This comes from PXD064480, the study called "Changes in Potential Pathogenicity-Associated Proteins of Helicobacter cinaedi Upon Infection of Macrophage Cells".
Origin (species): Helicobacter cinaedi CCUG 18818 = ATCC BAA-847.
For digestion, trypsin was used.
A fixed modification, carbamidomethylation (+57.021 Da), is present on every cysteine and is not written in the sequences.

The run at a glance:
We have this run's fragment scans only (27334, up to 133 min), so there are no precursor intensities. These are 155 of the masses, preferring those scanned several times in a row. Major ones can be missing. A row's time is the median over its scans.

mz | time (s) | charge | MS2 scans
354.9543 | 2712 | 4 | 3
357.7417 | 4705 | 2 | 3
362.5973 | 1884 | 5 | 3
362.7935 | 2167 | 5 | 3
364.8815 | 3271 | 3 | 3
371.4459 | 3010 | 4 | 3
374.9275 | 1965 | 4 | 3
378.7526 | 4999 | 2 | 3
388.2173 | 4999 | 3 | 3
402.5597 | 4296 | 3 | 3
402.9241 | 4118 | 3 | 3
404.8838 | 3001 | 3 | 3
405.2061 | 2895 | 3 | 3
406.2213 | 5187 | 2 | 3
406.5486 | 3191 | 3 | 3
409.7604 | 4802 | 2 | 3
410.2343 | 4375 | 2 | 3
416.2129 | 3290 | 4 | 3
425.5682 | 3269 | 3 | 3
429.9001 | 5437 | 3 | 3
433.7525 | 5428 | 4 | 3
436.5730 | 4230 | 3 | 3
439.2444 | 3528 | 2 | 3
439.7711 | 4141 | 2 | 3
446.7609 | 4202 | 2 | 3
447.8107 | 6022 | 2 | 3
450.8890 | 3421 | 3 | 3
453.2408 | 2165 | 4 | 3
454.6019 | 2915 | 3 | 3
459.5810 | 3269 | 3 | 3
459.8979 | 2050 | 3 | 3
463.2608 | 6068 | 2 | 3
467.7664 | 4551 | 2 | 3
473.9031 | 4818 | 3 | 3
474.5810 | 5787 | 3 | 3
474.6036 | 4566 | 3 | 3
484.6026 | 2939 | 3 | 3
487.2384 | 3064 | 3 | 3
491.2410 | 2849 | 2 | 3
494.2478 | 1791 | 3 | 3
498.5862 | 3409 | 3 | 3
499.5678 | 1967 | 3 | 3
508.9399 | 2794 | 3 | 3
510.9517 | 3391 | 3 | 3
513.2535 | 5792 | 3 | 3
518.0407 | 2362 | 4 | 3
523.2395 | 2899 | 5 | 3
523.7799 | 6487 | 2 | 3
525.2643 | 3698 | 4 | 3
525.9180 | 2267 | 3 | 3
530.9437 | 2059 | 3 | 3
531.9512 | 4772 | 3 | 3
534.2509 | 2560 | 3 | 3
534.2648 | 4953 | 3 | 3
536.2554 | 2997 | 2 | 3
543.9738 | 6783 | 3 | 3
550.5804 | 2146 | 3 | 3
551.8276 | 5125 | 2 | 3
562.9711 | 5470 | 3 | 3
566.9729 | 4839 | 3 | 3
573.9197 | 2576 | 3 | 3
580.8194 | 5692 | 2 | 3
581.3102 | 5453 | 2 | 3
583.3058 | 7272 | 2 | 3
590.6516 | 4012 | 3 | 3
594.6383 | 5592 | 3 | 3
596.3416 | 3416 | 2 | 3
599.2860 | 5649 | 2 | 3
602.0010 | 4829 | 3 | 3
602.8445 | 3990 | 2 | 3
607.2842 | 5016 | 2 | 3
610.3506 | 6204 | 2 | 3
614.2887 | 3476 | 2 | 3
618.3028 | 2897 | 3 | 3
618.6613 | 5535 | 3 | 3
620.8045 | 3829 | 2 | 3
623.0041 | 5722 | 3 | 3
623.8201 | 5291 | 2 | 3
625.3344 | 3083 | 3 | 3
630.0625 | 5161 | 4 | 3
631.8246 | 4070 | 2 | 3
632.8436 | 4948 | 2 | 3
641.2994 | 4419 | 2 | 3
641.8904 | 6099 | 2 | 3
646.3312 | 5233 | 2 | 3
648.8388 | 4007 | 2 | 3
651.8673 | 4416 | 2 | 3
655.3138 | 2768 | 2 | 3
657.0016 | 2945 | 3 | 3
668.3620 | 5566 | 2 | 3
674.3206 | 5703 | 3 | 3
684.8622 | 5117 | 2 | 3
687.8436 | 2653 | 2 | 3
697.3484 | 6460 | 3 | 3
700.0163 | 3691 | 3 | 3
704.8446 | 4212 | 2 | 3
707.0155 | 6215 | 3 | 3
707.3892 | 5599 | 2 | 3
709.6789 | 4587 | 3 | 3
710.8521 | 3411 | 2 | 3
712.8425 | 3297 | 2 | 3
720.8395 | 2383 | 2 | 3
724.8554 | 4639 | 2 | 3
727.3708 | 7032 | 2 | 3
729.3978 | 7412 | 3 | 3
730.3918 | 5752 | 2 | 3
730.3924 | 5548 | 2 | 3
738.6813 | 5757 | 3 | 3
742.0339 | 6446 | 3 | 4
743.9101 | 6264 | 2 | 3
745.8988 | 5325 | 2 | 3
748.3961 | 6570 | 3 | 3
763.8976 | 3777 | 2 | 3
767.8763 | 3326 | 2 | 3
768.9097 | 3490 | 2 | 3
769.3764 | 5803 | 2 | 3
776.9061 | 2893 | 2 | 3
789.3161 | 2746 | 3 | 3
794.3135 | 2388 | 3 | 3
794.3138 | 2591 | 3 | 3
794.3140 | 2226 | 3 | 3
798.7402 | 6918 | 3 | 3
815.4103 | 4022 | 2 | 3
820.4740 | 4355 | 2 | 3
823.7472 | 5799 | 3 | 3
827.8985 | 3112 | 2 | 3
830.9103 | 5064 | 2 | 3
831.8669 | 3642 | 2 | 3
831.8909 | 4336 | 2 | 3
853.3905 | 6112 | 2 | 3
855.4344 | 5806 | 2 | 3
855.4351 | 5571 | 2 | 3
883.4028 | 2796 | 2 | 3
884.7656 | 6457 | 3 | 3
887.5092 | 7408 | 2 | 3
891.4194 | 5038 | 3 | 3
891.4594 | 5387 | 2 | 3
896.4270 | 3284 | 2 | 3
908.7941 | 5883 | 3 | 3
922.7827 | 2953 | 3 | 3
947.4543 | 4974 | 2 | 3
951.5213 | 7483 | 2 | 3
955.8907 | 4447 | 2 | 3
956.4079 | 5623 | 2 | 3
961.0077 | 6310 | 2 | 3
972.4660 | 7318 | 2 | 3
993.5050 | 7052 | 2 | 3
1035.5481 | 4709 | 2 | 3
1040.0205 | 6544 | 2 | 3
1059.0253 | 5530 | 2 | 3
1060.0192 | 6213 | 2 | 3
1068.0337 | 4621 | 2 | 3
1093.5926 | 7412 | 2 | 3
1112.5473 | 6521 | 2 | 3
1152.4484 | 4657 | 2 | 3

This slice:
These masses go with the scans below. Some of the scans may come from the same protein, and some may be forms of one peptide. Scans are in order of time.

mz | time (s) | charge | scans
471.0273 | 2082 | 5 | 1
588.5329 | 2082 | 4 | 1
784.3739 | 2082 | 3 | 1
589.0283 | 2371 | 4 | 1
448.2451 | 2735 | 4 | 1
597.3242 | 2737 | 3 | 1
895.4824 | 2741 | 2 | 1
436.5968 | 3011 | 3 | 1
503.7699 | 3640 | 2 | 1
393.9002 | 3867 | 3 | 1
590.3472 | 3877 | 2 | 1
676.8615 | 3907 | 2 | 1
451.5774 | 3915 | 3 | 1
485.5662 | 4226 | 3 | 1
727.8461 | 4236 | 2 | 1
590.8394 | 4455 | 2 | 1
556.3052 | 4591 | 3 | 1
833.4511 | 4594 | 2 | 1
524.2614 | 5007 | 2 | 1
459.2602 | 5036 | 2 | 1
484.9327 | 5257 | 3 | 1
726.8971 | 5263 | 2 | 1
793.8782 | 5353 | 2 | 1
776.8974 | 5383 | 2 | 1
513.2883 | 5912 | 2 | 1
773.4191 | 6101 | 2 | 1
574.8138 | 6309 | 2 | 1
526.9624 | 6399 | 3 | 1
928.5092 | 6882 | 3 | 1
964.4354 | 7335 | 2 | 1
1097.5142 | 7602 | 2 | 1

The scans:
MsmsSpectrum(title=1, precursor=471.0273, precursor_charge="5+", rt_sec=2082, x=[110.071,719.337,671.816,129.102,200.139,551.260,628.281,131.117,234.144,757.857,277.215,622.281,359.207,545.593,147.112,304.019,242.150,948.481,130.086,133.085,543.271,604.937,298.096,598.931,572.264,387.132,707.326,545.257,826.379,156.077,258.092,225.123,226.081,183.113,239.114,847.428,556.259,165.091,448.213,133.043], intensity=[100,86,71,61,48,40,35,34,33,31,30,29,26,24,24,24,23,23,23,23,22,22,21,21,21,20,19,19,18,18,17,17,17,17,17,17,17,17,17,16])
Potential peptides:
#1 IQNLACHTAPCHTKPCEVSK	99%
Annotated peaks: 110.07 immonium H | 129.10 y(1)-H2O | 130.09 y(1)-NH3 | 133.04 immonium C(cam) | 147.11 y(1) | 225.12 b(2)-NH3 | 234.14 y(2) | 239.11 internal-HT | 242.15 b(2) | 258.09 internal-PC | 298.10 internal-CH | 387.13 internal-PCE | 448.21 y(11)+++ | 543.27 y(9)++ | 545.26 b(10)-NH3++ | 551.26 y(14)+++ | 622.28 y(5) | 628.28 y(16)+++ | 671.82 y(11)++ | 707.33 y(12)++ | 719.34 y(6) | 757.86 y(13)++ | 826.38 y(14)++ | 847.43 y(7) | 948.48 y(8)

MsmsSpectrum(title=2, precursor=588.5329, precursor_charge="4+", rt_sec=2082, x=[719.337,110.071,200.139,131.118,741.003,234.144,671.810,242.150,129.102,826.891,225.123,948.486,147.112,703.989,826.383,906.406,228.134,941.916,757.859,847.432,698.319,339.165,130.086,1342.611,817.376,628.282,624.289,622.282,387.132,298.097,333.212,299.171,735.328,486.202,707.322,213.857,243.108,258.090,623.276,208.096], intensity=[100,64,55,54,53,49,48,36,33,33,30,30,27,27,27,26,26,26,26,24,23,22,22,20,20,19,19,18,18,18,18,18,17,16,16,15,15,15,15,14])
The same neutral mass as scan 1, at another charge and at about the same time. The peaks in common include that scan's y(6), y(7), y(8), y(11)++, y(12)++, y(13)++, y(14)++ and y(16)+++.
Potential peptides:
#1 IQNLACHTAPCHTKPCEVSK	99%
Annotated peaks: 110.07 immonium H | 129.10 y(1)-H2O | 130.09 y(1)-NH3 | 147.11 y(1) | 200.14 internal-NL-CO | 225.12 b(2)-NH3 | 228.13 internal-NL | 234.14 y(2) | 242.15 b(2) | 243.11 internal-QN | 258.09 internal-PC | 298.10 internal-CH | 299.17 internal-NLA | 333.21 y(3) | 339.17 b(3)-NH3 | 387.13 internal-PCE | 486.20 internal-PCEV | 622.28 y(5) | 624.29 internal-PCHTK | 628.28 y(16)+++ | 671.81 y(11)++ | 698.32 y(12)-H2O++ | 703.99 y(18)+++ | 707.32 y(12)++ | 719.34 y(6) | 757.86 y(13)++ | 817.38 y(14)-H2O++ | 826.38 y(14)++ | 826.89 y(14)++ 13C | 847.43 y(7) | 906.41 y(15)++ | 941.92 y(16)++ | 948.49 y(8) | 1342.61 y(11)

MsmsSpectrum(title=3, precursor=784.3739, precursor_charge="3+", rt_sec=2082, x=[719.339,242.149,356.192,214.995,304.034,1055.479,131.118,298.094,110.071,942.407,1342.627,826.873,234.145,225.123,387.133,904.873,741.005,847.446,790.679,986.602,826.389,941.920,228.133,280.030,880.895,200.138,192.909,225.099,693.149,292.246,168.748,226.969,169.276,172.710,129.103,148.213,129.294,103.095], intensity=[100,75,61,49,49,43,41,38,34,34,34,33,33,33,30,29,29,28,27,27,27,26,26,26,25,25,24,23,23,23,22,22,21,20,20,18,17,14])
Same neutral mass as scan 1, at another charge and at about the same time. The peaks in common include that scan's b(2), y(2), y(6), y(7) and y(14)++.
Potential peptides:
#1 IQNLACHTAPCHTKPCEVSK	90%
Annotated peaks: 110.07 immonium H | 129.10 y(1)-H2O | 200.14 internal-NL-CO | 225.12 b(2)-NH3 | 228.13 internal-NL | 234.15 y(2) | 242.15 b(2) | 298.09 internal-CH | 356.19 b(3) | 387.13 internal-PCE | 719.34 y(6) | 826.39 y(14)++ | 847.45 y(7) | 941.92 y(16)++ | 1055.48 y(18)++ | 1342.63 y(11)

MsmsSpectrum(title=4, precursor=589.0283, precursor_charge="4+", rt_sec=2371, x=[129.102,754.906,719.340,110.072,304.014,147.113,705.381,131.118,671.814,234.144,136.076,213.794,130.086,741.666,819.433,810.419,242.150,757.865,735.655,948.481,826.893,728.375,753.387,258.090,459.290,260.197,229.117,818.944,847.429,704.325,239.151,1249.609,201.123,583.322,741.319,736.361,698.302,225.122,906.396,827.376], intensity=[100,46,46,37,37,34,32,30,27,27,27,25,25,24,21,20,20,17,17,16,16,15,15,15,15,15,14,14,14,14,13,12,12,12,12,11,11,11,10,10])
Potential peptides:
#1 IQN(+0.98)LACHTAPCHTKPCEVSK as its M+1 isotope	90%
Annotated peaks: 110.07 immonium H | 129.10 y(1)-H2O | 130.09 y(1)-NH3 | 147.11 y(1) | 225.12 b(2)-NH3 | 234.14 y(2) | 242.15 b(2) | 671.81 y(11)++ | 704.33 y(18)+++ | 719.34 y(6) | 757.87 y(13)++ | 847.43 y(7) | 906.40 y(15)++ | 948.48 y(8)

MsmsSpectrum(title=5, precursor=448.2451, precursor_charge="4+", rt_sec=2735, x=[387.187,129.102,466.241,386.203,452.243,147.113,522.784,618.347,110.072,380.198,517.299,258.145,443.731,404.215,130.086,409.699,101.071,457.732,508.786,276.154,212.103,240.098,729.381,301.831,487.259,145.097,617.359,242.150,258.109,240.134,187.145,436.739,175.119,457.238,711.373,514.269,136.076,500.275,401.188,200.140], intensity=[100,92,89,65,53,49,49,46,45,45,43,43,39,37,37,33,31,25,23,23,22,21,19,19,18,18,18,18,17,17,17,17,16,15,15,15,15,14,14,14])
Potential peptides:
#1 ATHKEHNLLQTLQEK	99%
Annotated peaks: 101.07 immonium Q | 110.07 immonium H | 129.10 y(1)-H2O | 130.09 y(1)-NH3 | 145.10 a(2) | 147.11 y(1) | 240.10 internal-QE-H2O | 242.15 internal-LQ | 258.11 internal-QE | 258.15 y(2)-H2O | 276.15 y(2) | 386.20 y(3)-H2O | 387.19 y(3)-NH3 | 401.19 b(7)-NH3++ | 404.22 y(3) | 409.70 b(7)++ | 457.24 b(8)-H2O++ | 457.73 b(8)-NH3++ | 466.24 b(8)++ | 500.28 y(4)-NH3 | 514.27 b(9)-NH3++ | 517.30 y(4) | 522.78 b(9)++ | 618.35 y(5) | 729.38 y(6)-NH3

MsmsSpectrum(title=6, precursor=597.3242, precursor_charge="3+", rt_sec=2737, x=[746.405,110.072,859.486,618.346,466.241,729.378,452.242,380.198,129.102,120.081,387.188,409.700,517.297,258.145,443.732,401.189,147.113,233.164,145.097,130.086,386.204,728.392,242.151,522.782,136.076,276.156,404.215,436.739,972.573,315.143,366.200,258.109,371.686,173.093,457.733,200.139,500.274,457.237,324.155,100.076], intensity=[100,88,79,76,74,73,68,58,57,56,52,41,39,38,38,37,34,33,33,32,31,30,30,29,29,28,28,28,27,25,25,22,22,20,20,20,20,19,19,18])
Same neutral mass as scan 5, at another charge and at about the same time. The peaks in common include scan 5's b(7)++, b(8)++, b(9)++, y(1), y(2), y(3), y(4) and y(5).
Potential peptides:
#1 ATHKEHNLLQTLQEK	99%
Annotated peaks: 110.07 immonium H | 129.10 y(1)-H2O | 130.09 y(1)-NH3 | 145.10 a(2) | 147.11 y(1) | 173.09 b(2) | 242.15 internal-LQ | 258.11 internal-QE | 258.15 y(2)-H2O | 276.16 y(2) | 386.20 y(3)-H2O | 387.19 y(3)-NH3 | 401.19 b(7)-NH3++ | 404.22 y(3) | 409.70 b(7)++ | 457.24 b(8)-H2O++ | 457.73 b(8)-NH3++ | 466.24 b(8)++ | 500.27 y(4)-NH3 | 517.30 y(4) | 522.78 b(9)++ | 618.35 y(5) | 728.39 y(6)-H2O | 729.38 y(6)-NH3 | 746.41 y(6) | 859.49 y(7) | 972.57 y(8)

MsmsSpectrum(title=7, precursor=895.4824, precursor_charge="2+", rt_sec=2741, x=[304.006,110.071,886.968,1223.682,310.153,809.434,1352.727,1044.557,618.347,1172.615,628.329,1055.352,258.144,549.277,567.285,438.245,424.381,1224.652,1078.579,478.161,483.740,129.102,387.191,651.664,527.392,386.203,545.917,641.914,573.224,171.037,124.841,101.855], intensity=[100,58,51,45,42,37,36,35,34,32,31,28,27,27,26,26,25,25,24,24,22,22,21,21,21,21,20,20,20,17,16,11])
Potential peptides:
#1 ATHKEHNLLQTLQEK	90%
Annotated peaks: 110.07 immonium H | 129.10 y(1)-H2O | 258.14 y(2)-H2O | 310.15 b(3) | 386.20 y(3)-H2O | 387.19 y(3)-NH3 | 438.25 b(4) | 549.28 b(5)-H2O | 567.29 b(5) | 618.35 y(5) | 628.33 b(11)-H2O++ | 809.43 y(13)++ | 886.97 precursor-NH3++ | 1044.56 b(9) | 1172.62 b(10) | 1223.68 y(10) | 1352.73 y(11)

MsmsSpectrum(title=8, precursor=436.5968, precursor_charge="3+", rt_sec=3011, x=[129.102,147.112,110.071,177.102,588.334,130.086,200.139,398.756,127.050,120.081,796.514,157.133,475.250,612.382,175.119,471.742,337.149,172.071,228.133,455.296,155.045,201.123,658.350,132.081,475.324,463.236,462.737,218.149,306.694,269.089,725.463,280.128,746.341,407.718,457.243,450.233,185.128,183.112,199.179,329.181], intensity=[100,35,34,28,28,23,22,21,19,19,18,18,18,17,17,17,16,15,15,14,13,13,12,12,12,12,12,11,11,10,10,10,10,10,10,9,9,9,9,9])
Potential peptides:
#1 GNNLLALHSLKK	99%
Annotated peaks: 110.07 immonium H | 129.10 y(1)-H2O | 130.09 y(1)-NH3 | 147.11 y(1) | 155.05 b(2)-NH3 | 172.07 b(2) | 269.09 b(3)-NH3 | 306.69 y(5)++ | 398.76 y(7)++ | 455.30 y(8)++ | 475.32 y(4) | 612.38 y(5) | 725.46 y(6)

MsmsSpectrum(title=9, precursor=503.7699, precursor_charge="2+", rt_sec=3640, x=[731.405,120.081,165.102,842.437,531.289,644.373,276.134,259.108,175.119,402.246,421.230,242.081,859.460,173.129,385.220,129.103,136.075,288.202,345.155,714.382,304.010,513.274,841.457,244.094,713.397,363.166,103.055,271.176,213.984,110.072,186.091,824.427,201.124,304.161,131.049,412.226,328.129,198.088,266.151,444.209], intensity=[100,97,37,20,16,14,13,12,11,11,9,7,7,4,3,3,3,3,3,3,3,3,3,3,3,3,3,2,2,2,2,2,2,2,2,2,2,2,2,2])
Potential peptides:
#1 FQSIENLR	99%
Annotated peaks: 120.08 immonium F | 173.13 internal-SI-CO | 175.12 y(1) | 201.12 internal-SI | 244.09 internal-EN | 259.11 b(2)-NH3 | 266.15 y(4)++ | 271.18 y(2)-NH3 | 276.13 b(2) | 288.20 y(2) | 345.16 b(3)-H2O | 363.17 b(3) | 385.22 y(3)-NH3 | 402.25 y(3) | 421.23 y(7)-H2O++ | 444.21 internal-SIEN | 513.27 y(4)-H2O | 531.29 y(4) | 644.37 y(5) | 713.40 y(6)-H2O | 714.38 y(6)-NH3 | 731.41 y(6) | 841.46 y(7)-H2O | 842.44 y(7)-NH3 | 859.46 y(7)

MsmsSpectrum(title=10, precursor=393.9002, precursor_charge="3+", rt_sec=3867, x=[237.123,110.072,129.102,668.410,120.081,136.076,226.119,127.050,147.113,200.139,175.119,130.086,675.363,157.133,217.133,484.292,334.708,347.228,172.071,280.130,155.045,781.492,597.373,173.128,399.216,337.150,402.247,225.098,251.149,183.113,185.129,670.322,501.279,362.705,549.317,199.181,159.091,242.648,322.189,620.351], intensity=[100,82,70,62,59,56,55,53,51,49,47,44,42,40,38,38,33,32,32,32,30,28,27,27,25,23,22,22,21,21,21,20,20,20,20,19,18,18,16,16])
Against scan 8, this peptide measures about 128.09 Da lighter. The peaks in common include scan 8's b(2) and y(1). Moved by the same mass, divided by the ion's charge: scan 8's y(4) to 347.23 (y(3) here), y(5) to 484.29 (y(4) here), y(5)++ to 242.65 (y(4)++ here), y(6) to 597.37 (y(5) here), y(7)++ to 334.71 (y(6)++ here).
Potential peptides:
#1 GNNLLALHSLK	99%
Annotated peaks: 110.07 immonium H | 129.10 y(1)-H2O | 130.09 y(1)-NH3 | 147.11 y(1) | 155.05 b(2)-NH3 | 172.07 b(2) | 242.65 y(4)++ | 322.19 internal-ALH | 334.71 y(6)++ | 347.23 y(3) | 484.29 y(4) | 597.37 y(5) | 668.41 y(6) | 781.49 y(7)

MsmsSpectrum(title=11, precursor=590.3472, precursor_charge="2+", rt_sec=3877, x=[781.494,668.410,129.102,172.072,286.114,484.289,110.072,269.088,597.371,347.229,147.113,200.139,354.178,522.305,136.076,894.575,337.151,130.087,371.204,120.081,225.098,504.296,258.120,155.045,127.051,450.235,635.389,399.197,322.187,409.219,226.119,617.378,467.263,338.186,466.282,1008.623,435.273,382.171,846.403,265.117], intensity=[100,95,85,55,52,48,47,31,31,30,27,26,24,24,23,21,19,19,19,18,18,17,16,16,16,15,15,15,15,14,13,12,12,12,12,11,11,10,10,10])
Same neutral mass as scan 10, at another charge and at about the same time. Recurring here: scan 10's b(2), y(1), y(3), y(4), y(5), y(6) and y(7).
Potential peptides:
#1 GNNLLALHSLK	99%
Annotated peaks: 110.07 immonium H | 129.10 y(1)-H2O | 130.09 y(1)-NH3 | 147.11 y(1) | 155.05 b(2)-NH3 | 172.07 b(2) | 225.10 internal-HS | 258.12 a(3) | 269.09 b(3)-NH3 | 286.11 b(3) | 322.19 internal-ALH | 347.23 y(3) | 371.20 a(4) | 382.17 b(4)-NH3 | 399.20 b(4) | 409.22 internal-ALHS | 435.27 internal-LALH | 466.28 y(4)-H2O | 467.26 y(4)-NH3 | 484.29 y(4) | 597.37 y(5) | 668.41 y(6) | 781.49 y(7) | 894.58 y(8) | 1008.62 y(9)

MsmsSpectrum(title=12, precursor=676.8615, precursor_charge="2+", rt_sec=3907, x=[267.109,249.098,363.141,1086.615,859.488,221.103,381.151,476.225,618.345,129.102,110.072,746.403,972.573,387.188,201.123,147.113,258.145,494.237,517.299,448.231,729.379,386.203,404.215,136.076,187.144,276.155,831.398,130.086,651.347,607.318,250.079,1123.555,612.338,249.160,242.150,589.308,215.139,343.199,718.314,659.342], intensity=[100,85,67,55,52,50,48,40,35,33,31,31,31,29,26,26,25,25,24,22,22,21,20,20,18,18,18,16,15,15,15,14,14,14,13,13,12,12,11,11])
Against scan 6, the neutral mass is about 437.24 Da lighter. Shared peaks include scan 6's y(1), y(2), y(3), y(4), y(5), y(6), y(7) and y(8).
Potential peptides:
#1 EHNLLQTLQEK	99%
Annotated peaks: 110.07 immonium H | 129.10 y(1)-H2O | 130.09 y(1)-NH3 | 147.11 y(1) | 187.14 internal-TL-CO | 215.14 internal-TL | 242.15 internal-LQ | 249.10 b(2)-H2O | 258.15 y(2)-H2O | 267.11 b(2) | 276.16 y(2) | 343.20 internal-LQT | 363.14 b(3)-H2O | 381.15 b(3) | 386.20 y(3)-H2O | 387.19 y(3)-NH3 | 404.22 y(3) | 476.23 b(4)-H2O | 494.24 b(4) | 517.30 y(4) | 589.31 b(5)-H2O | 607.32 b(5) | 612.34 y(10)++ | 618.35 y(5) | 729.38 y(6)-NH3 | 746.40 y(6) | 859.49 y(7) | 972.57 y(8) | 1086.62 y(9)

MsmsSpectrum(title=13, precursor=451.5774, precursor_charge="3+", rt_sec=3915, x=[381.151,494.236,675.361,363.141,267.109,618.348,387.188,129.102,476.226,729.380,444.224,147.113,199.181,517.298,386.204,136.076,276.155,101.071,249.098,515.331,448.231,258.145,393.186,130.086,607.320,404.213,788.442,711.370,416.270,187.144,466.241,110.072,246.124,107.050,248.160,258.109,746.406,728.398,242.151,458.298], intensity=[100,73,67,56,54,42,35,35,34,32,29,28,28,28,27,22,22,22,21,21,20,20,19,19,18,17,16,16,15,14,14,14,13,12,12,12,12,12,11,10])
The same neutral mass as scan 12, in a different charge state and at about the same time. Recurring here: that scan's b(4), b(5), y(1), y(2), y(3), y(4), y(5) and y(6).
Potential peptides:
#1 EHNLLQTLQEK	99%
Annotated peaks: 101.07 immonium Q | 110.07 immonium H | 129.10 y(1)-H2O | 130.09 y(1)-NH3 | 147.11 y(1) | 242.15 internal-LQ | 249.10 b(2)-H2O | 258.11 internal-QE | 258.15 y(2)-H2O | 267.11 b(2) | 276.16 y(2) | 363.14 b(3)-H2O | 381.15 b(3) | 386.20 y(3)-H2O | 387.19 y(3)-NH3 | 404.21 y(3) | 466.24 a(4) | 476.23 b(4)-H2O | 494.24 b(4) | 517.30 y(4) | 607.32 b(5) | 618.35 y(5) | 728.40 y(6)-H2O | 729.38 y(6)-NH3 | 746.41 y(6)

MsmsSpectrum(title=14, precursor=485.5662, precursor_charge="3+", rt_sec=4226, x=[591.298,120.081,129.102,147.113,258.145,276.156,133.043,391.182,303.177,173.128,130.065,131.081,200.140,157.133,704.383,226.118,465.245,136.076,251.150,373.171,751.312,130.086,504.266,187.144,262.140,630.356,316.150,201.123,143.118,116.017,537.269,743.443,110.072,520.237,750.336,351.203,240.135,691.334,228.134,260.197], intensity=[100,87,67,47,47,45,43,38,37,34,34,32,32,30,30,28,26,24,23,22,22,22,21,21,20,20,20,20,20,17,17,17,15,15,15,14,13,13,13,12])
Potential peptides:
#1 DKEFCALSLDEK	99%
Annotated peaks: 120.08 immonium F | 129.10 y(1)-H2O | 130.09 y(1)-NH3 | 133.04 immonium C(cam) | 147.11 y(1) | 173.13 internal-LS-CO | 201.12 internal-LS | 226.12 b(2)-H2O | 258.15 y(2)-H2O | 276.16 y(2) | 316.15 internal-SLD | 373.17 b(3) | 391.18 y(3) | 504.27 y(4) | 520.24 b(4) | 591.30 y(5) | 704.38 y(6) | 751.31 b(6)

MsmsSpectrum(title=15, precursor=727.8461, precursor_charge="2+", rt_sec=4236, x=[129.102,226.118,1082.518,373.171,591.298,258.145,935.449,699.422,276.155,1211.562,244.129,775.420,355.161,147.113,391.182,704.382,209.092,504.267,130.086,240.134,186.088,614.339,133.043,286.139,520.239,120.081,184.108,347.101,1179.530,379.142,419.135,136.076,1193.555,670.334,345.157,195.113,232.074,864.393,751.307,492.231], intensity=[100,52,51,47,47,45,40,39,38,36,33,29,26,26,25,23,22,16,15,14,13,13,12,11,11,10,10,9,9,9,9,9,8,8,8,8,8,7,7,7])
The same neutral mass as scan 14, in a different charge state and at about the same time. Recurring here: scan 14's b(4), b(6), y(1), y(2), y(3), y(4), y(5) and y(6).
Potential peptides:
#1 DKEFCALSLDEK	99%
Annotated peaks: 120.08 immonium F | 129.10 y(1)-H2O | 130.09 y(1)-NH3 | 133.04 immonium C(cam) | 147.11 y(1) | 226.12 b(2)-H2O | 232.07 internal-CA | 244.13 b(2) | 258.15 y(2)-H2O | 276.16 y(2) | 345.16 internal-CAL | 355.16 b(3)-H2O | 373.17 b(3) | 379.14 internal-FCA | 391.18 y(3) | 492.23 internal-FCAL | 504.27 y(4) | 520.24 b(4) | 591.30 y(5) | 670.33 y(11)++ | 704.38 y(6) | 751.31 b(6) | 775.42 y(7) | 864.39 b(7) | 935.45 y(8) | 1082.52 y(9) | 1179.53 b(10) | 1193.56 y(10)-H2O | 1211.56 y(10)

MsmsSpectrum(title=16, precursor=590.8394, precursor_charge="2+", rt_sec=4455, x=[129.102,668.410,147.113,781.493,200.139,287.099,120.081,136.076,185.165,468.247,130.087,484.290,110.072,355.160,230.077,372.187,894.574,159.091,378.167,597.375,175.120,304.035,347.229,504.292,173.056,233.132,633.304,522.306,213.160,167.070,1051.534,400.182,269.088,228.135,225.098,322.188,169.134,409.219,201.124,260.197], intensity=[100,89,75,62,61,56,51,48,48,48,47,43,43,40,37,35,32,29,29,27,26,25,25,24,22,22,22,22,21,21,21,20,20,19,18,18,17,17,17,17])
Relative to scan 11, this peptide measures about 0.98 Da heavier. Recurring here: that scan's y(1), y(3), y(4), y(5), y(6), y(7) and y(8). Moved by the same mass: scan 11's b(2) to 173.06, b(3) to 287.10, b(4) to 400.18.
Potential peptides:
#1 GN(+0.98)NLLALHSLK	95%
Annotated peaks: 110.07 immonium H | 129.10 y(1)-H2O | 130.09 y(1)-NH3 | 147.11 y(1) | 173.06 b(2) | 200.14 internal-NL-CO | 201.12 internal-SL | 225.10 internal-HS | 228.14 internal-NL | 230.08 internal-N(+0.98)N | 260.20 y(2) | 269.09 b(3)-H2O | 287.10 b(3) | 322.19 internal-ALH | 347.23 y(3) | 372.19 a(4) | 400.18 b(4) | 409.22 internal-ALHS | 484.29 y(4) | 597.38 y(5) | 668.41 y(6) | 781.49 y(7) | 894.57 y(8)

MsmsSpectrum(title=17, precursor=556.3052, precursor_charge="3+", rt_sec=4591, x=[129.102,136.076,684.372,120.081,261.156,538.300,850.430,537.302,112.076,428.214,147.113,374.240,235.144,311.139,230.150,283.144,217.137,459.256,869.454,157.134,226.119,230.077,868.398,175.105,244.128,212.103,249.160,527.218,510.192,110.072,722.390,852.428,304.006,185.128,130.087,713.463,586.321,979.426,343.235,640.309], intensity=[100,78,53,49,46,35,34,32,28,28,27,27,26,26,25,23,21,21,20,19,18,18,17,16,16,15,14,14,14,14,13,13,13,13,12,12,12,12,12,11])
Potential peptides:
#1 TKLPNSNNIFYLNK as its M+1 isotope	99%
Annotated peaks: 120.08 immonium F | 129.10 y(1)-H2O | 130.09 y(1)-NH3 | 136.08 immonium Y | 147.11 y(1) | 212.10 internal-PN | 230.15 b(2) | 244.13 y(2)-NH3 | 261.16 y(2) | 283.14 internal-FY-CO | 311.14 internal-FY | 343.24 b(3) | 374.24 y(3) | 527.22 internal-PNSNN | 537.30 y(4) | 640.31 internal-PNSNNI | 684.37 y(5) | 852.43 b(8)-NH3 | 869.45 b(8)

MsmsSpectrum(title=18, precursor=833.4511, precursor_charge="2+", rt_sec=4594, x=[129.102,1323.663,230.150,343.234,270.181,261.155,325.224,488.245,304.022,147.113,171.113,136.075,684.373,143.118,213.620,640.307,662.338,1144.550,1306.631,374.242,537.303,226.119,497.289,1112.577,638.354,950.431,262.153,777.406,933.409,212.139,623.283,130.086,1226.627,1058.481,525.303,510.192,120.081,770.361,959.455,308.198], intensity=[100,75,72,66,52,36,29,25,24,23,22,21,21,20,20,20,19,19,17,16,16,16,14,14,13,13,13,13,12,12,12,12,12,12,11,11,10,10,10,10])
Potential peptides:
#1 TKLPNSNNIFYLNK	99%
Annotated peaks: 120.08 immonium F | 129.10 y(1)-H2O | 130.09 y(1)-NH3 | 136.08 immonium Y | 147.11 y(1) | 212.14 b(2)-H2O | 230.15 b(2) | 261.16 y(2) | 325.22 b(3)-H2O | 343.23 b(3) | 374.24 y(3) | 537.30 y(4) | 640.31 internal-PNSNNI | 662.34 y(11)++ | 684.37 y(5) | 1112.58 y(9) | 1226.63 y(10) | 1306.63 y(11)-NH3 | 1323.66 y(11)

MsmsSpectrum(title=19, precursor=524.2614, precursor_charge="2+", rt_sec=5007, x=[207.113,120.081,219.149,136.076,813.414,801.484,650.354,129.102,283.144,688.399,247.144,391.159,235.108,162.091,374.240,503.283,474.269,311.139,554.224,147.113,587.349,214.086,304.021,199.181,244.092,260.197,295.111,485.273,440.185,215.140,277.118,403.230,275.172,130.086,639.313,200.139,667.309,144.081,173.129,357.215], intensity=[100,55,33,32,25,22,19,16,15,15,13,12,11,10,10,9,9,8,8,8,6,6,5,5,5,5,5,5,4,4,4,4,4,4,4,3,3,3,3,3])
Potential peptides:
#1 SFYFENIK	99%
Annotated peaks: 120.08 immonium F | 129.10 y(1)-H2O | 130.09 y(1)-NH3 | 136.08 immonium Y | 147.11 y(1) | 207.11 a(2) | 235.11 b(2) | 244.09 internal-EN | 260.20 y(2) | 277.12 internal-FE | 283.14 internal-FY-CO | 311.14 internal-FY | 357.22 y(3)-NH3 | 374.24 y(3) | 391.16 internal-FEN | 440.19 internal-YFE | 485.27 y(4)-H2O | 503.28 y(4) | 554.22 internal-YFEN | 650.35 y(5) | 813.41 y(6)

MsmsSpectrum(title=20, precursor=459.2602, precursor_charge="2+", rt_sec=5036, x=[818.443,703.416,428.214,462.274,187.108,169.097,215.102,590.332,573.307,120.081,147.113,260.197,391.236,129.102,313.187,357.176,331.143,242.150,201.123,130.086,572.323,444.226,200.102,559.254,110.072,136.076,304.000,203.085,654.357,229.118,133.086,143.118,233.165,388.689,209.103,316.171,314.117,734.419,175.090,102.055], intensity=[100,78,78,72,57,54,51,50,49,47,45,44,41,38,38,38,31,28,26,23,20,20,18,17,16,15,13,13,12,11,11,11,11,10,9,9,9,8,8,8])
Potential peptides:
#1 VDIQAMLK	99%
Annotated peaks: 129.10 y(1)-H2O | 130.09 y(1)-NH3 | 147.11 y(1) | 175.09 internal-AM-CO | 187.11 a(2) | 200.10 internal-QA | 201.12 internal-DI-CO | 203.09 internal-AM | 215.10 b(2) | 229.12 internal-DI | 242.15 internal-IQ | 260.20 y(2) | 313.19 internal-IQA | 316.17 internal-AML | 331.14 internal-QAM | 357.18 internal-DIQ | 391.24 y(3) | 428.21 internal-DIQA | 444.23 internal-IQAM | 462.27 y(4) | 573.31 y(5)-NH3 | 590.33 y(5) | 703.42 y(6) | 818.44 y(7)

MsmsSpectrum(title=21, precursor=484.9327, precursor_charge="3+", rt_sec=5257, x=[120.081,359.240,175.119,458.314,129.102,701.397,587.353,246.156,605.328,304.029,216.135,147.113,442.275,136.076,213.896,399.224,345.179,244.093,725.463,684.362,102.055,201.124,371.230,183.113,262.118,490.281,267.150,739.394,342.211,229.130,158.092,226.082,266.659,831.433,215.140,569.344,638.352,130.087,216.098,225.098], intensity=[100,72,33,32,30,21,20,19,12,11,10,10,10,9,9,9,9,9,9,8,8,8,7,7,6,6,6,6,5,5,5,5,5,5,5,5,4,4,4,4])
Potential peptides:
#1 SKEIFFNEVLAR	98%
Annotated peaks: 102.06 immonium E | 120.08 immonium F | 158.09 y(1)-NH3 | 175.12 y(1) | 216.10 internal-NE-CO | 216.14 b(2) | 226.08 internal-NE-H2O | 229.13 y(2)-NH3 | 244.09 internal-NE | 246.16 y(2) | 262.12 internal-FN | 342.21 y(3)-NH3 | 345.18 b(3) | 359.24 y(3) | 371.23 internal-KEI | 458.31 y(4) | 569.34 y(5)-H2O | 587.35 y(5) | 605.33 b(5) | 684.36 y(6)-NH3 | 701.40 y(6) | 831.43 y(7)-NH3

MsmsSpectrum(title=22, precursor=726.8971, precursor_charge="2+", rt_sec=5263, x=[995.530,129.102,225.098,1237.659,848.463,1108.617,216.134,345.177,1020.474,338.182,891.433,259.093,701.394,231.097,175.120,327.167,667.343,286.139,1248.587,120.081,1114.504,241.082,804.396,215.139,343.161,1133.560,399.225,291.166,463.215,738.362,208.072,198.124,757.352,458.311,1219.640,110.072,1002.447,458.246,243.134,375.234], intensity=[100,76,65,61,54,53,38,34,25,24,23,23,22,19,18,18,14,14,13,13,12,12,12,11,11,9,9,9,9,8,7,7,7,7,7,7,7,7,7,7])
Same neutral mass as scan 21, in a different charge state and at about the same time. Recurring here: that scan's b(2), b(3), y(1), y(4) and y(6).
Potential peptides:
#1 SKEIFFNEVLAR	99%
Annotated peaks: 120.08 immonium F | 175.12 y(1) | 198.12 b(2)-H2O | 215.14 internal-EI-CO | 216.13 b(2) | 243.13 internal-EI | 327.17 b(3)-H2O | 343.16 internal-NEV | 345.18 b(3) | 458.31 y(4) | 701.39 y(6) | 848.46 y(7) | 995.53 y(8) | 1108.62 y(9) | 1219.64 y(10)-H2O | 1237.66 y(10)
Probable second peptide in the scan: EEITTEGGLDIESHYESIR (3+), giving 259.09 b(2) | 375.23 y(3) | 667.34 y(5) | 804.40 y(6) | 891.43 y(7) | 1020.47 y(8) | 1133.56 y(9) | 1248.59 y(10)

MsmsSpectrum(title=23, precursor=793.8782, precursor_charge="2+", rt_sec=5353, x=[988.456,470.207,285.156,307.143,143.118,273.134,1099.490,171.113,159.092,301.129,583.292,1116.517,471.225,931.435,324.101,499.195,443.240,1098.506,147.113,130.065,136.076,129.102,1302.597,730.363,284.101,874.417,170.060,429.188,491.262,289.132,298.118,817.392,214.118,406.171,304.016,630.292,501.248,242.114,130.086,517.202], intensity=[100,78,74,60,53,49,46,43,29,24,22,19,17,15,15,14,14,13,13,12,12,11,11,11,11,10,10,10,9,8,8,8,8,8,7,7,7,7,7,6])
Potential peptides:
#1 AVNWQGGGSFIYCK	99%
Annotated peaks: 129.10 y(1)-H2O | 130.09 y(1)-NH3 | 136.08 immonium Y | 143.12 a(2) | 147.11 y(1) | 159.09 immonium W | 171.11 b(2) | 214.12 internal-VN | 273.13 internal-NW-CO | 285.16 b(3) | 289.13 y(2)-H2O | 301.13 internal-NW | 307.14 y(2) | 324.10 internal-YC | 429.19 internal-NWQ | 470.21 y(3) | 583.29 y(4) | 730.36 y(5) | 817.39 y(6) | 874.42 y(7) | 931.44 y(8) | 988.46 y(9) | 1098.51 y(10)-H2O | 1099.49 y(10)-NH3 | 1116.52 y(10) | 1302.60 y(11)

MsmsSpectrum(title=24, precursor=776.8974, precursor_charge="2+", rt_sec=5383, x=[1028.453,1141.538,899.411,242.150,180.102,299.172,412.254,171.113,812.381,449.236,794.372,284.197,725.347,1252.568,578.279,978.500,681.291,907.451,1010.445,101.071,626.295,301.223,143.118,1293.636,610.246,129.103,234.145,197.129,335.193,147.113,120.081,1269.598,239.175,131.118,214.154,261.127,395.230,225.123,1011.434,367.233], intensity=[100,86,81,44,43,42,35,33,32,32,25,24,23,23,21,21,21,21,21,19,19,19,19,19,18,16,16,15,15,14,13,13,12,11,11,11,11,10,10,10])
Potential peptides:
#1 IGLQLESSFENTSK	99%
Annotated peaks: 101.07 immonium Q | 120.08 immonium F | 129.10 y(1)-H2O | 143.12 a(2) | 147.11 y(1) | 171.11 b(2) | 214.15 internal-LQ-CO | 234.15 y(2) | 242.15 internal-LQ | 284.20 b(3) | 299.17 internal-GLQ | 335.19 y(3) | 395.23 b(4)-NH3 | 412.25 b(4) | 449.24 y(4) | 578.28 y(5) | 626.30 y(11)-H2O++ | 725.35 y(6) | 794.37 y(7)-H2O | 812.38 y(7) | 899.41 y(8) | 1010.45 y(9)-H2O | 1011.43 y(9)-NH3 | 1028.45 y(9) | 1141.54 y(10) | 1252.57 y(11)-NH3 | 1269.60 y(11)
Probable second peptide in the scan: LM(+15.99)SDLALLASSCEK (2+), giving 261.13 b(2) | 610.25 y(5) | 681.29 y(6) | 907.45 y(8) | 978.50 y(9) | 1293.64 y(12)

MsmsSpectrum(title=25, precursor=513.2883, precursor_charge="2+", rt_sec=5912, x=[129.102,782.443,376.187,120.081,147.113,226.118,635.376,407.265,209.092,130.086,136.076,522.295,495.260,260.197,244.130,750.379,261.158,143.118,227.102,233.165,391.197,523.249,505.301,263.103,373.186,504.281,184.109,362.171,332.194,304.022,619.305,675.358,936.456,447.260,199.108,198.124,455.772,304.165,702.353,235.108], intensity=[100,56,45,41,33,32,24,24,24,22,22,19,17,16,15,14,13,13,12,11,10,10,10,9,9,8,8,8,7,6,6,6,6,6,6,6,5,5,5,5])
Potential peptides:
#1 DKFLDFLK	99%
Annotated peaks: 120.08 immonium F | 129.10 y(1)-H2O | 130.09 y(1)-NH3 | 147.11 y(1) | 226.12 b(2)-H2O | 227.10 b(2)-NH3 | 233.17 internal-FL-CO | 235.11 internal-DF-CO | 244.13 b(2) | 260.20 y(2) | 261.16 internal-FL | 263.10 internal-DF | 373.19 b(3)-H2O | 376.19 internal-FLD | 391.20 b(3) | 407.27 y(3) | 447.26 y(7)-NH3++ | 455.77 y(7)++ | 504.28 b(4) | 522.30 y(4) | 619.31 b(5) | 635.38 y(5) | 782.44 y(6)

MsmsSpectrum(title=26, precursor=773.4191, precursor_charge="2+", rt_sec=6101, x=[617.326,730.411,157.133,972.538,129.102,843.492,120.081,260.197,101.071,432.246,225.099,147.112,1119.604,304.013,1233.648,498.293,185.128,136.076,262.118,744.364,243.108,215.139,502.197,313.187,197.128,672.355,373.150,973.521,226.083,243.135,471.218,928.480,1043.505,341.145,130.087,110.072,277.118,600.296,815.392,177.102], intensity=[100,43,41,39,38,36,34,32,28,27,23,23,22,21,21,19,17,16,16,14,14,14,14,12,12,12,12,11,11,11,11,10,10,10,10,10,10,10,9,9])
Potential peptides:
#1 ALQNFELIGQGDLK	99%
Annotated peaks: 101.07 immonium Q | 120.08 immonium F | 129.10 y(1)-H2O | 130.09 y(1)-NH3 | 147.11 y(1) | 157.13 a(2) | 185.13 b(2) | 215.14 internal-EL-CO | 243.11 internal-QN | 243.14 internal-EL | 260.20 y(2) | 262.12 internal-NF | 277.12 internal-FE | 313.19 b(3) | 432.25 y(4) | 600.30 y(6)-NH3 | 617.33 y(6) | 672.36 y(12)-H2O++ | 730.41 y(7) | 843.49 y(8) | 972.54 y(9) | 1119.60 y(10) | 1233.65 y(11)

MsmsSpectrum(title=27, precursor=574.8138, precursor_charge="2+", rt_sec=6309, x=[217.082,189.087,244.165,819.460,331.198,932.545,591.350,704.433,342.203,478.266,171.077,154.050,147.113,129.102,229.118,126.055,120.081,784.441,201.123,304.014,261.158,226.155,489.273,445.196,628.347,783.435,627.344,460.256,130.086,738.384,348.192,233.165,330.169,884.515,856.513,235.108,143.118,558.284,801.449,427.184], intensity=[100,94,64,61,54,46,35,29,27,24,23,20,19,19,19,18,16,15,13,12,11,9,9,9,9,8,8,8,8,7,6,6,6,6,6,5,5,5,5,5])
Potential peptides:
#1 SEIDILFSPK	99%
Annotated peaks: 120.08 immonium F | 129.10 y(1)-H2O | 130.09 y(1)-NH3 | 147.11 y(1) | 189.09 a(2) | 201.12 internal-ID-CO | 217.08 b(2) | 226.16 y(2)-H2O | 229.12 internal-ID | 233.17 internal-LF-CO | 235.11 internal-FS | 244.17 y(2) | 261.16 internal-LF | 330.17 b(3) | 331.20 y(3) | 342.20 internal-IDI | 348.19 internal-LFS | 427.18 b(4)-H2O | 445.20 b(4) | 460.26 y(4)-H2O | 478.27 y(4) | 489.27 internal-DILF | 591.35 y(5) | 704.43 y(6) | 801.45 y(7)-H2O | 819.46 y(7) | 932.55 y(8)

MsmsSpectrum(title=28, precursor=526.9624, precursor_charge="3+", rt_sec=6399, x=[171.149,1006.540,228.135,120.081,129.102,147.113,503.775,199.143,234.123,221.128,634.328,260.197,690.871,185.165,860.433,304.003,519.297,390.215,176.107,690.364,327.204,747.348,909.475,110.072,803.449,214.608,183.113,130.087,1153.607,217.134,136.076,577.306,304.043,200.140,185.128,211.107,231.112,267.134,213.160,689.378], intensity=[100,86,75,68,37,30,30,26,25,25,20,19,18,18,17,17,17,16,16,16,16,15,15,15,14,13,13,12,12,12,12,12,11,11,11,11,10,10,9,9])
Potential peptides:
#1 VVLNFPFKDCVLK	99%
Annotated peaks: 120.08 immonium F | 129.10 y(1)-H2O | 130.09 y(1)-NH3 | 147.11 y(1) | 171.15 a(2) | 185.17 internal-VL-CO | 199.14 b(2) | 200.14 internal-LN-CO | 213.16 internal-VL | 228.14 internal-LN | 260.20 y(2) | 327.20 internal-VLN | 503.78 y(8)++ | 519.30 y(4) | 577.31 y(9)++ | 634.33 y(5) | 690.87 y(11)++ | 747.35 internal-PFKDCV | 909.48 y(7) | 1006.54 y(8) | 1153.61 y(9)

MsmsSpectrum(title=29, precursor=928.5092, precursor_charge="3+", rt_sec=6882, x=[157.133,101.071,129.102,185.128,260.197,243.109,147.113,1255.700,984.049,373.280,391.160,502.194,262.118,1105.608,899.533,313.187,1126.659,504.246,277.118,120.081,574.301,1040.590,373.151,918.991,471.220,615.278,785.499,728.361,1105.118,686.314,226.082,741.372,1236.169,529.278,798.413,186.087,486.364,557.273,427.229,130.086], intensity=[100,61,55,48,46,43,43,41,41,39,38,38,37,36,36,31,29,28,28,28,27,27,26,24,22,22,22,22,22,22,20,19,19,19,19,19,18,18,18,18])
Potential peptides:
#1 ALQNFELIGQGDLKENLNNANLLIK as its M+1 isotope	99%
Annotated peaks: 101.07 immonium Q | 120.08 immonium F | 129.10 y(1)-H2O | 130.09 y(1)-NH3 | 147.11 y(1) | 157.13 a(2) | 185.13 b(2) | 186.09 internal-GQ | 243.11 internal-QN | 260.20 y(2) | 262.12 internal-NF | 277.12 internal-FE | 313.19 b(3) | 373.15 internal-NFE-H2O | 373.28 y(3) | 391.16 internal-NFE | 427.23 b(4) | 471.22 internal-ENLN | 486.36 y(4) | 504.25 internal-NFEL | 557.27 b(5)-NH3 | 574.30 b(5) | 686.31 b(6)-NH3 | 798.41 b(7)-H2O | 899.53 y(8) | 918.99 y(17)-NH3++ | 984.05 y(18)++ | 1040.59 y(19)++ | 1105.12 y(20)++ | 1126.66 y(10) | 1255.70 y(11)

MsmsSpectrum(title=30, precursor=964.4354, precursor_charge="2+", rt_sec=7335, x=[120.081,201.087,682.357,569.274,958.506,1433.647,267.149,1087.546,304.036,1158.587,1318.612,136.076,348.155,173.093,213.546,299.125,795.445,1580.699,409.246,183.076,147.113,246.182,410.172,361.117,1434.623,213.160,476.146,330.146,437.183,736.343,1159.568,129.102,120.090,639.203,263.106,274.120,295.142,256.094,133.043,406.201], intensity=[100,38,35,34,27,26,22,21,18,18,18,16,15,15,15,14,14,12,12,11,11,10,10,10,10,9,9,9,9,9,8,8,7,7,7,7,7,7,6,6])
Potential peptides:
#1 EAFFDCAEYILCYVK	99%
Annotated peaks: 120.08 immonium F | 129.10 y(1)-H2O | 133.04 immonium C(cam) | 136.08 immonium Y | 147.11 y(1) | 173.09 a(2) | 183.08 b(2)-H2O | 201.09 b(2) | 246.18 y(2) | 267.15 internal-FF-CO | 274.12 internal-LC | 295.14 internal-FF | 330.15 b(3)-H2O | 348.16 b(3) | 361.12 internal-CAE | 409.25 y(3) | 410.17 internal-FFD | 437.18 internal-LCY | 476.15 internal-DCAE | 569.27 y(4) | 682.36 y(5) | 795.45 y(6) | 958.51 y(7) | 1087.55 y(8) | 1158.59 y(9) | 1318.61 y(10) | 1433.65 y(11) | 1580.70 y(12)

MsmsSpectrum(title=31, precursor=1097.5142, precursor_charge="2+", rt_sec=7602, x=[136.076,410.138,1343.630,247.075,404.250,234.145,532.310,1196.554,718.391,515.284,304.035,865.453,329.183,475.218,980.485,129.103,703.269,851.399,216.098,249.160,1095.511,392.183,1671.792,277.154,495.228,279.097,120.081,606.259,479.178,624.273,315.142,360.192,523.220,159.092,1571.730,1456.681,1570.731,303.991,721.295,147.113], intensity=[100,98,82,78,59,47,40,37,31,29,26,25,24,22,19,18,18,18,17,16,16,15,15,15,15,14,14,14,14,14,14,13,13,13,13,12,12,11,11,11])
Potential peptides:
#1 MDYLTNIFTDDFWQGISK	99%
Annotated peaks: 120.08 immonium F | 129.10 y(1)-H2O | 136.08 immonium Y | 147.11 y(1) | 159.09 immonium W | 216.10 internal-TN | 234.15 y(2) | 247.08 b(2) | 249.16 internal-YL-CO | 277.15 internal-YL | 279.10 internal-DY | 329.18 internal-LTN | 392.18 internal-DYL | 404.25 y(4) | 410.14 b(3) | 479.18 internal-FTDD | 495.23 a(4) | 515.28 y(5)-NH3 | 523.22 b(4) | 532.31 y(5) | 606.26 b(5)-H2O | 624.27 b(5) | 718.39 y(6) | 721.30 b(6)-NH3 | 851.40 b(7) | 865.45 y(7) | 980.49 y(8) | 1095.51 y(9) | 1196.55 y(10) | 1343.63 y(11) | 1671.79 y(14)

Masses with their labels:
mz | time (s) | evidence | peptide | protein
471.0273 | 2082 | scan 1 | IQNLACHTAPCHTKPCEVSK | site-specific DNA-methyltransferase (adenine-specific) (A0AAI8MQA0)
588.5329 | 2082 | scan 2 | IQNLACHTAPCHTKPCEVSK | site-specific DNA-methyltransferase (adenine-specific) (A0AAI8MQA0)
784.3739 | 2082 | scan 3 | IQNLACHTAPCHTKPCEVSK | site-specific DNA-methyltransferase (adenine-specific) (A0AAI8MQA0)
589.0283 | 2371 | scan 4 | IQN(+0.98)LACHTAPCHTKPCEVSK as its M+1 isotope | site-specific DNA-methyltransferase (adenine-specific) (A0AAI8MQA0)
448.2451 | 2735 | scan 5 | ATHKEHNLLQTLQEK | site-specific DNA-methyltransferase (adenine-specific) (A0AAI8MQA0)
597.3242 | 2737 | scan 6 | ATHKEHNLLQTLQEK | site-specific DNA-methyltransferase (adenine-specific) (A0AAI8MQA0)
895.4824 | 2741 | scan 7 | ATHKEHNLLQTLQEK | site-specific DNA-methyltransferase (adenine-specific) (A0AAI8MQA0)
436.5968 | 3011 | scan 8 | GNNLLALHSLKK | site-specific DNA-methyltransferase (adenine-specific) (A0AAI8MQA0)
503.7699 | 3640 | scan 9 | FQSIENLR | site-specific DNA-methyltransferase (adenine-specific) (A0AAI8MQA0)
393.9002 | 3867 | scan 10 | GNNLLALHSLK | site-specific DNA-methyltransferase (adenine-specific) (A0AAI8MQA0)
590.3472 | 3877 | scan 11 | GNNLLALHSLK | site-specific DNA-methyltransferase (adenine-specific) (A0AAI8MQA0)
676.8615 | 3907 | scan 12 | EHNLLQTLQEK | site-specific DNA-methyltransferase (adenine-specific) (A0AAI8MQA0)
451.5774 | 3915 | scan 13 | EHNLLQTLQEK | site-specific DNA-methyltransferase (adenine-specific) (A0AAI8MQA0)
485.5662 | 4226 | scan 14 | DKEFCALSLDEK | site-specific DNA-methyltransferase (adenine-specific) (A0AAI8MQA0)
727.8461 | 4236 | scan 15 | DKEFCALSLDEK | site-specific DNA-methyltransferase (adenine-specific) (A0AAI8MQA0)
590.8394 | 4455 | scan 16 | GN(+0.98)NLLALHSLK | site-specific DNA-methyltransferase (adenine-specific) (A0AAI8MQA0)
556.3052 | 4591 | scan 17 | TKLPNSNNIFYLNK as its M+1 isotope | site-specific DNA-methyltransferase (adenine-specific) (A0AAI8MQA0)
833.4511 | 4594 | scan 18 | TKLPNSNNIFYLNK | site-specific DNA-methyltransferase (adenine-specific) (A0AAI8MQA0)
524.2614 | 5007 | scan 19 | SFYFENIK | site-specific DNA-methyltransferase (adenine-specific) (A0AAI8MQA0)
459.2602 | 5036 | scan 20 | VDIQAMLK | site-specific DNA-methyltransferase (adenine-specific) (A0AAI8MQA0)
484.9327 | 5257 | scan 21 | SKEIFFNEVLAR | site-specific DNA-methyltransferase (adenine-specific) (A0AAI8MQA0)
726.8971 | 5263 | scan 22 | SKEIFFNEVLAR | site-specific DNA-methyltransferase (adenine-specific) (A0AAI8MQA0)
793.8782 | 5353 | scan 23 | AVNWQGGGSFIYCK | site-specific DNA-methyltransferase (adenine-specific) (A0AAI8MQA0)
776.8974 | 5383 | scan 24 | IGLQLESSFENTSK | site-specific DNA-methyltransferase (adenine-specific) (A0AAI8MQA0)
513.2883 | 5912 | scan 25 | DKFLDFLK | site-specific DNA-methyltransferase (adenine-specific) (A0AAI8MQA0)
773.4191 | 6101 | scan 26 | ALQNFELIGQGDLK | site-specific DNA-methyltransferase (adenine-specific) (A0AAI8MQA0)
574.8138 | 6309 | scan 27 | SEIDILFSPK | site-specific DNA-methyltransferase (adenine-specific) (A0AAI8MQA0)
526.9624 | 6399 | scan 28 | VVLNFPFKDCVLK | site-specific DNA-methyltransferase (adenine-specific) (A0AAI8MQA0)
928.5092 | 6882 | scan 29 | ALQNFELIGQGDLKENLNNANLLIK as its M+1 isotope | site-specific DNA-methyltransferase (adenine-specific) (A0AAI8MQA0)
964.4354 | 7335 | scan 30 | EAFFDCAEYILCYVK | site-specific DNA-methyltransferase (adenine-specific) (A0AAI8MQA0)
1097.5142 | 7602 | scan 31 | MDYLTNIFTDDFWQGISK | site-specific DNA-methyltransferase (adenine-specific) (A0AAI8MQA0)

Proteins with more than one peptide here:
- Scans 1, 2, 3, 4, 5, 6, 7, 8, 9, 10, 11, 12, 13, 14, 15, 16, 17, 18, 19, 20, 21, 22, 23, 24, 25, 26, 27, 28, 29, 30 and 31: 20 peptides of site-specific DNA-methyltransferase (adenine-specific) (HCBAA847_2191, A0AAI8MQA0). These scans cover residues 4-26, 63-70, 85-111, 121-179, 277-291, 332-345, 361-368, 431-448, 530-543, 555-574 and 616-635 of its 679 residues.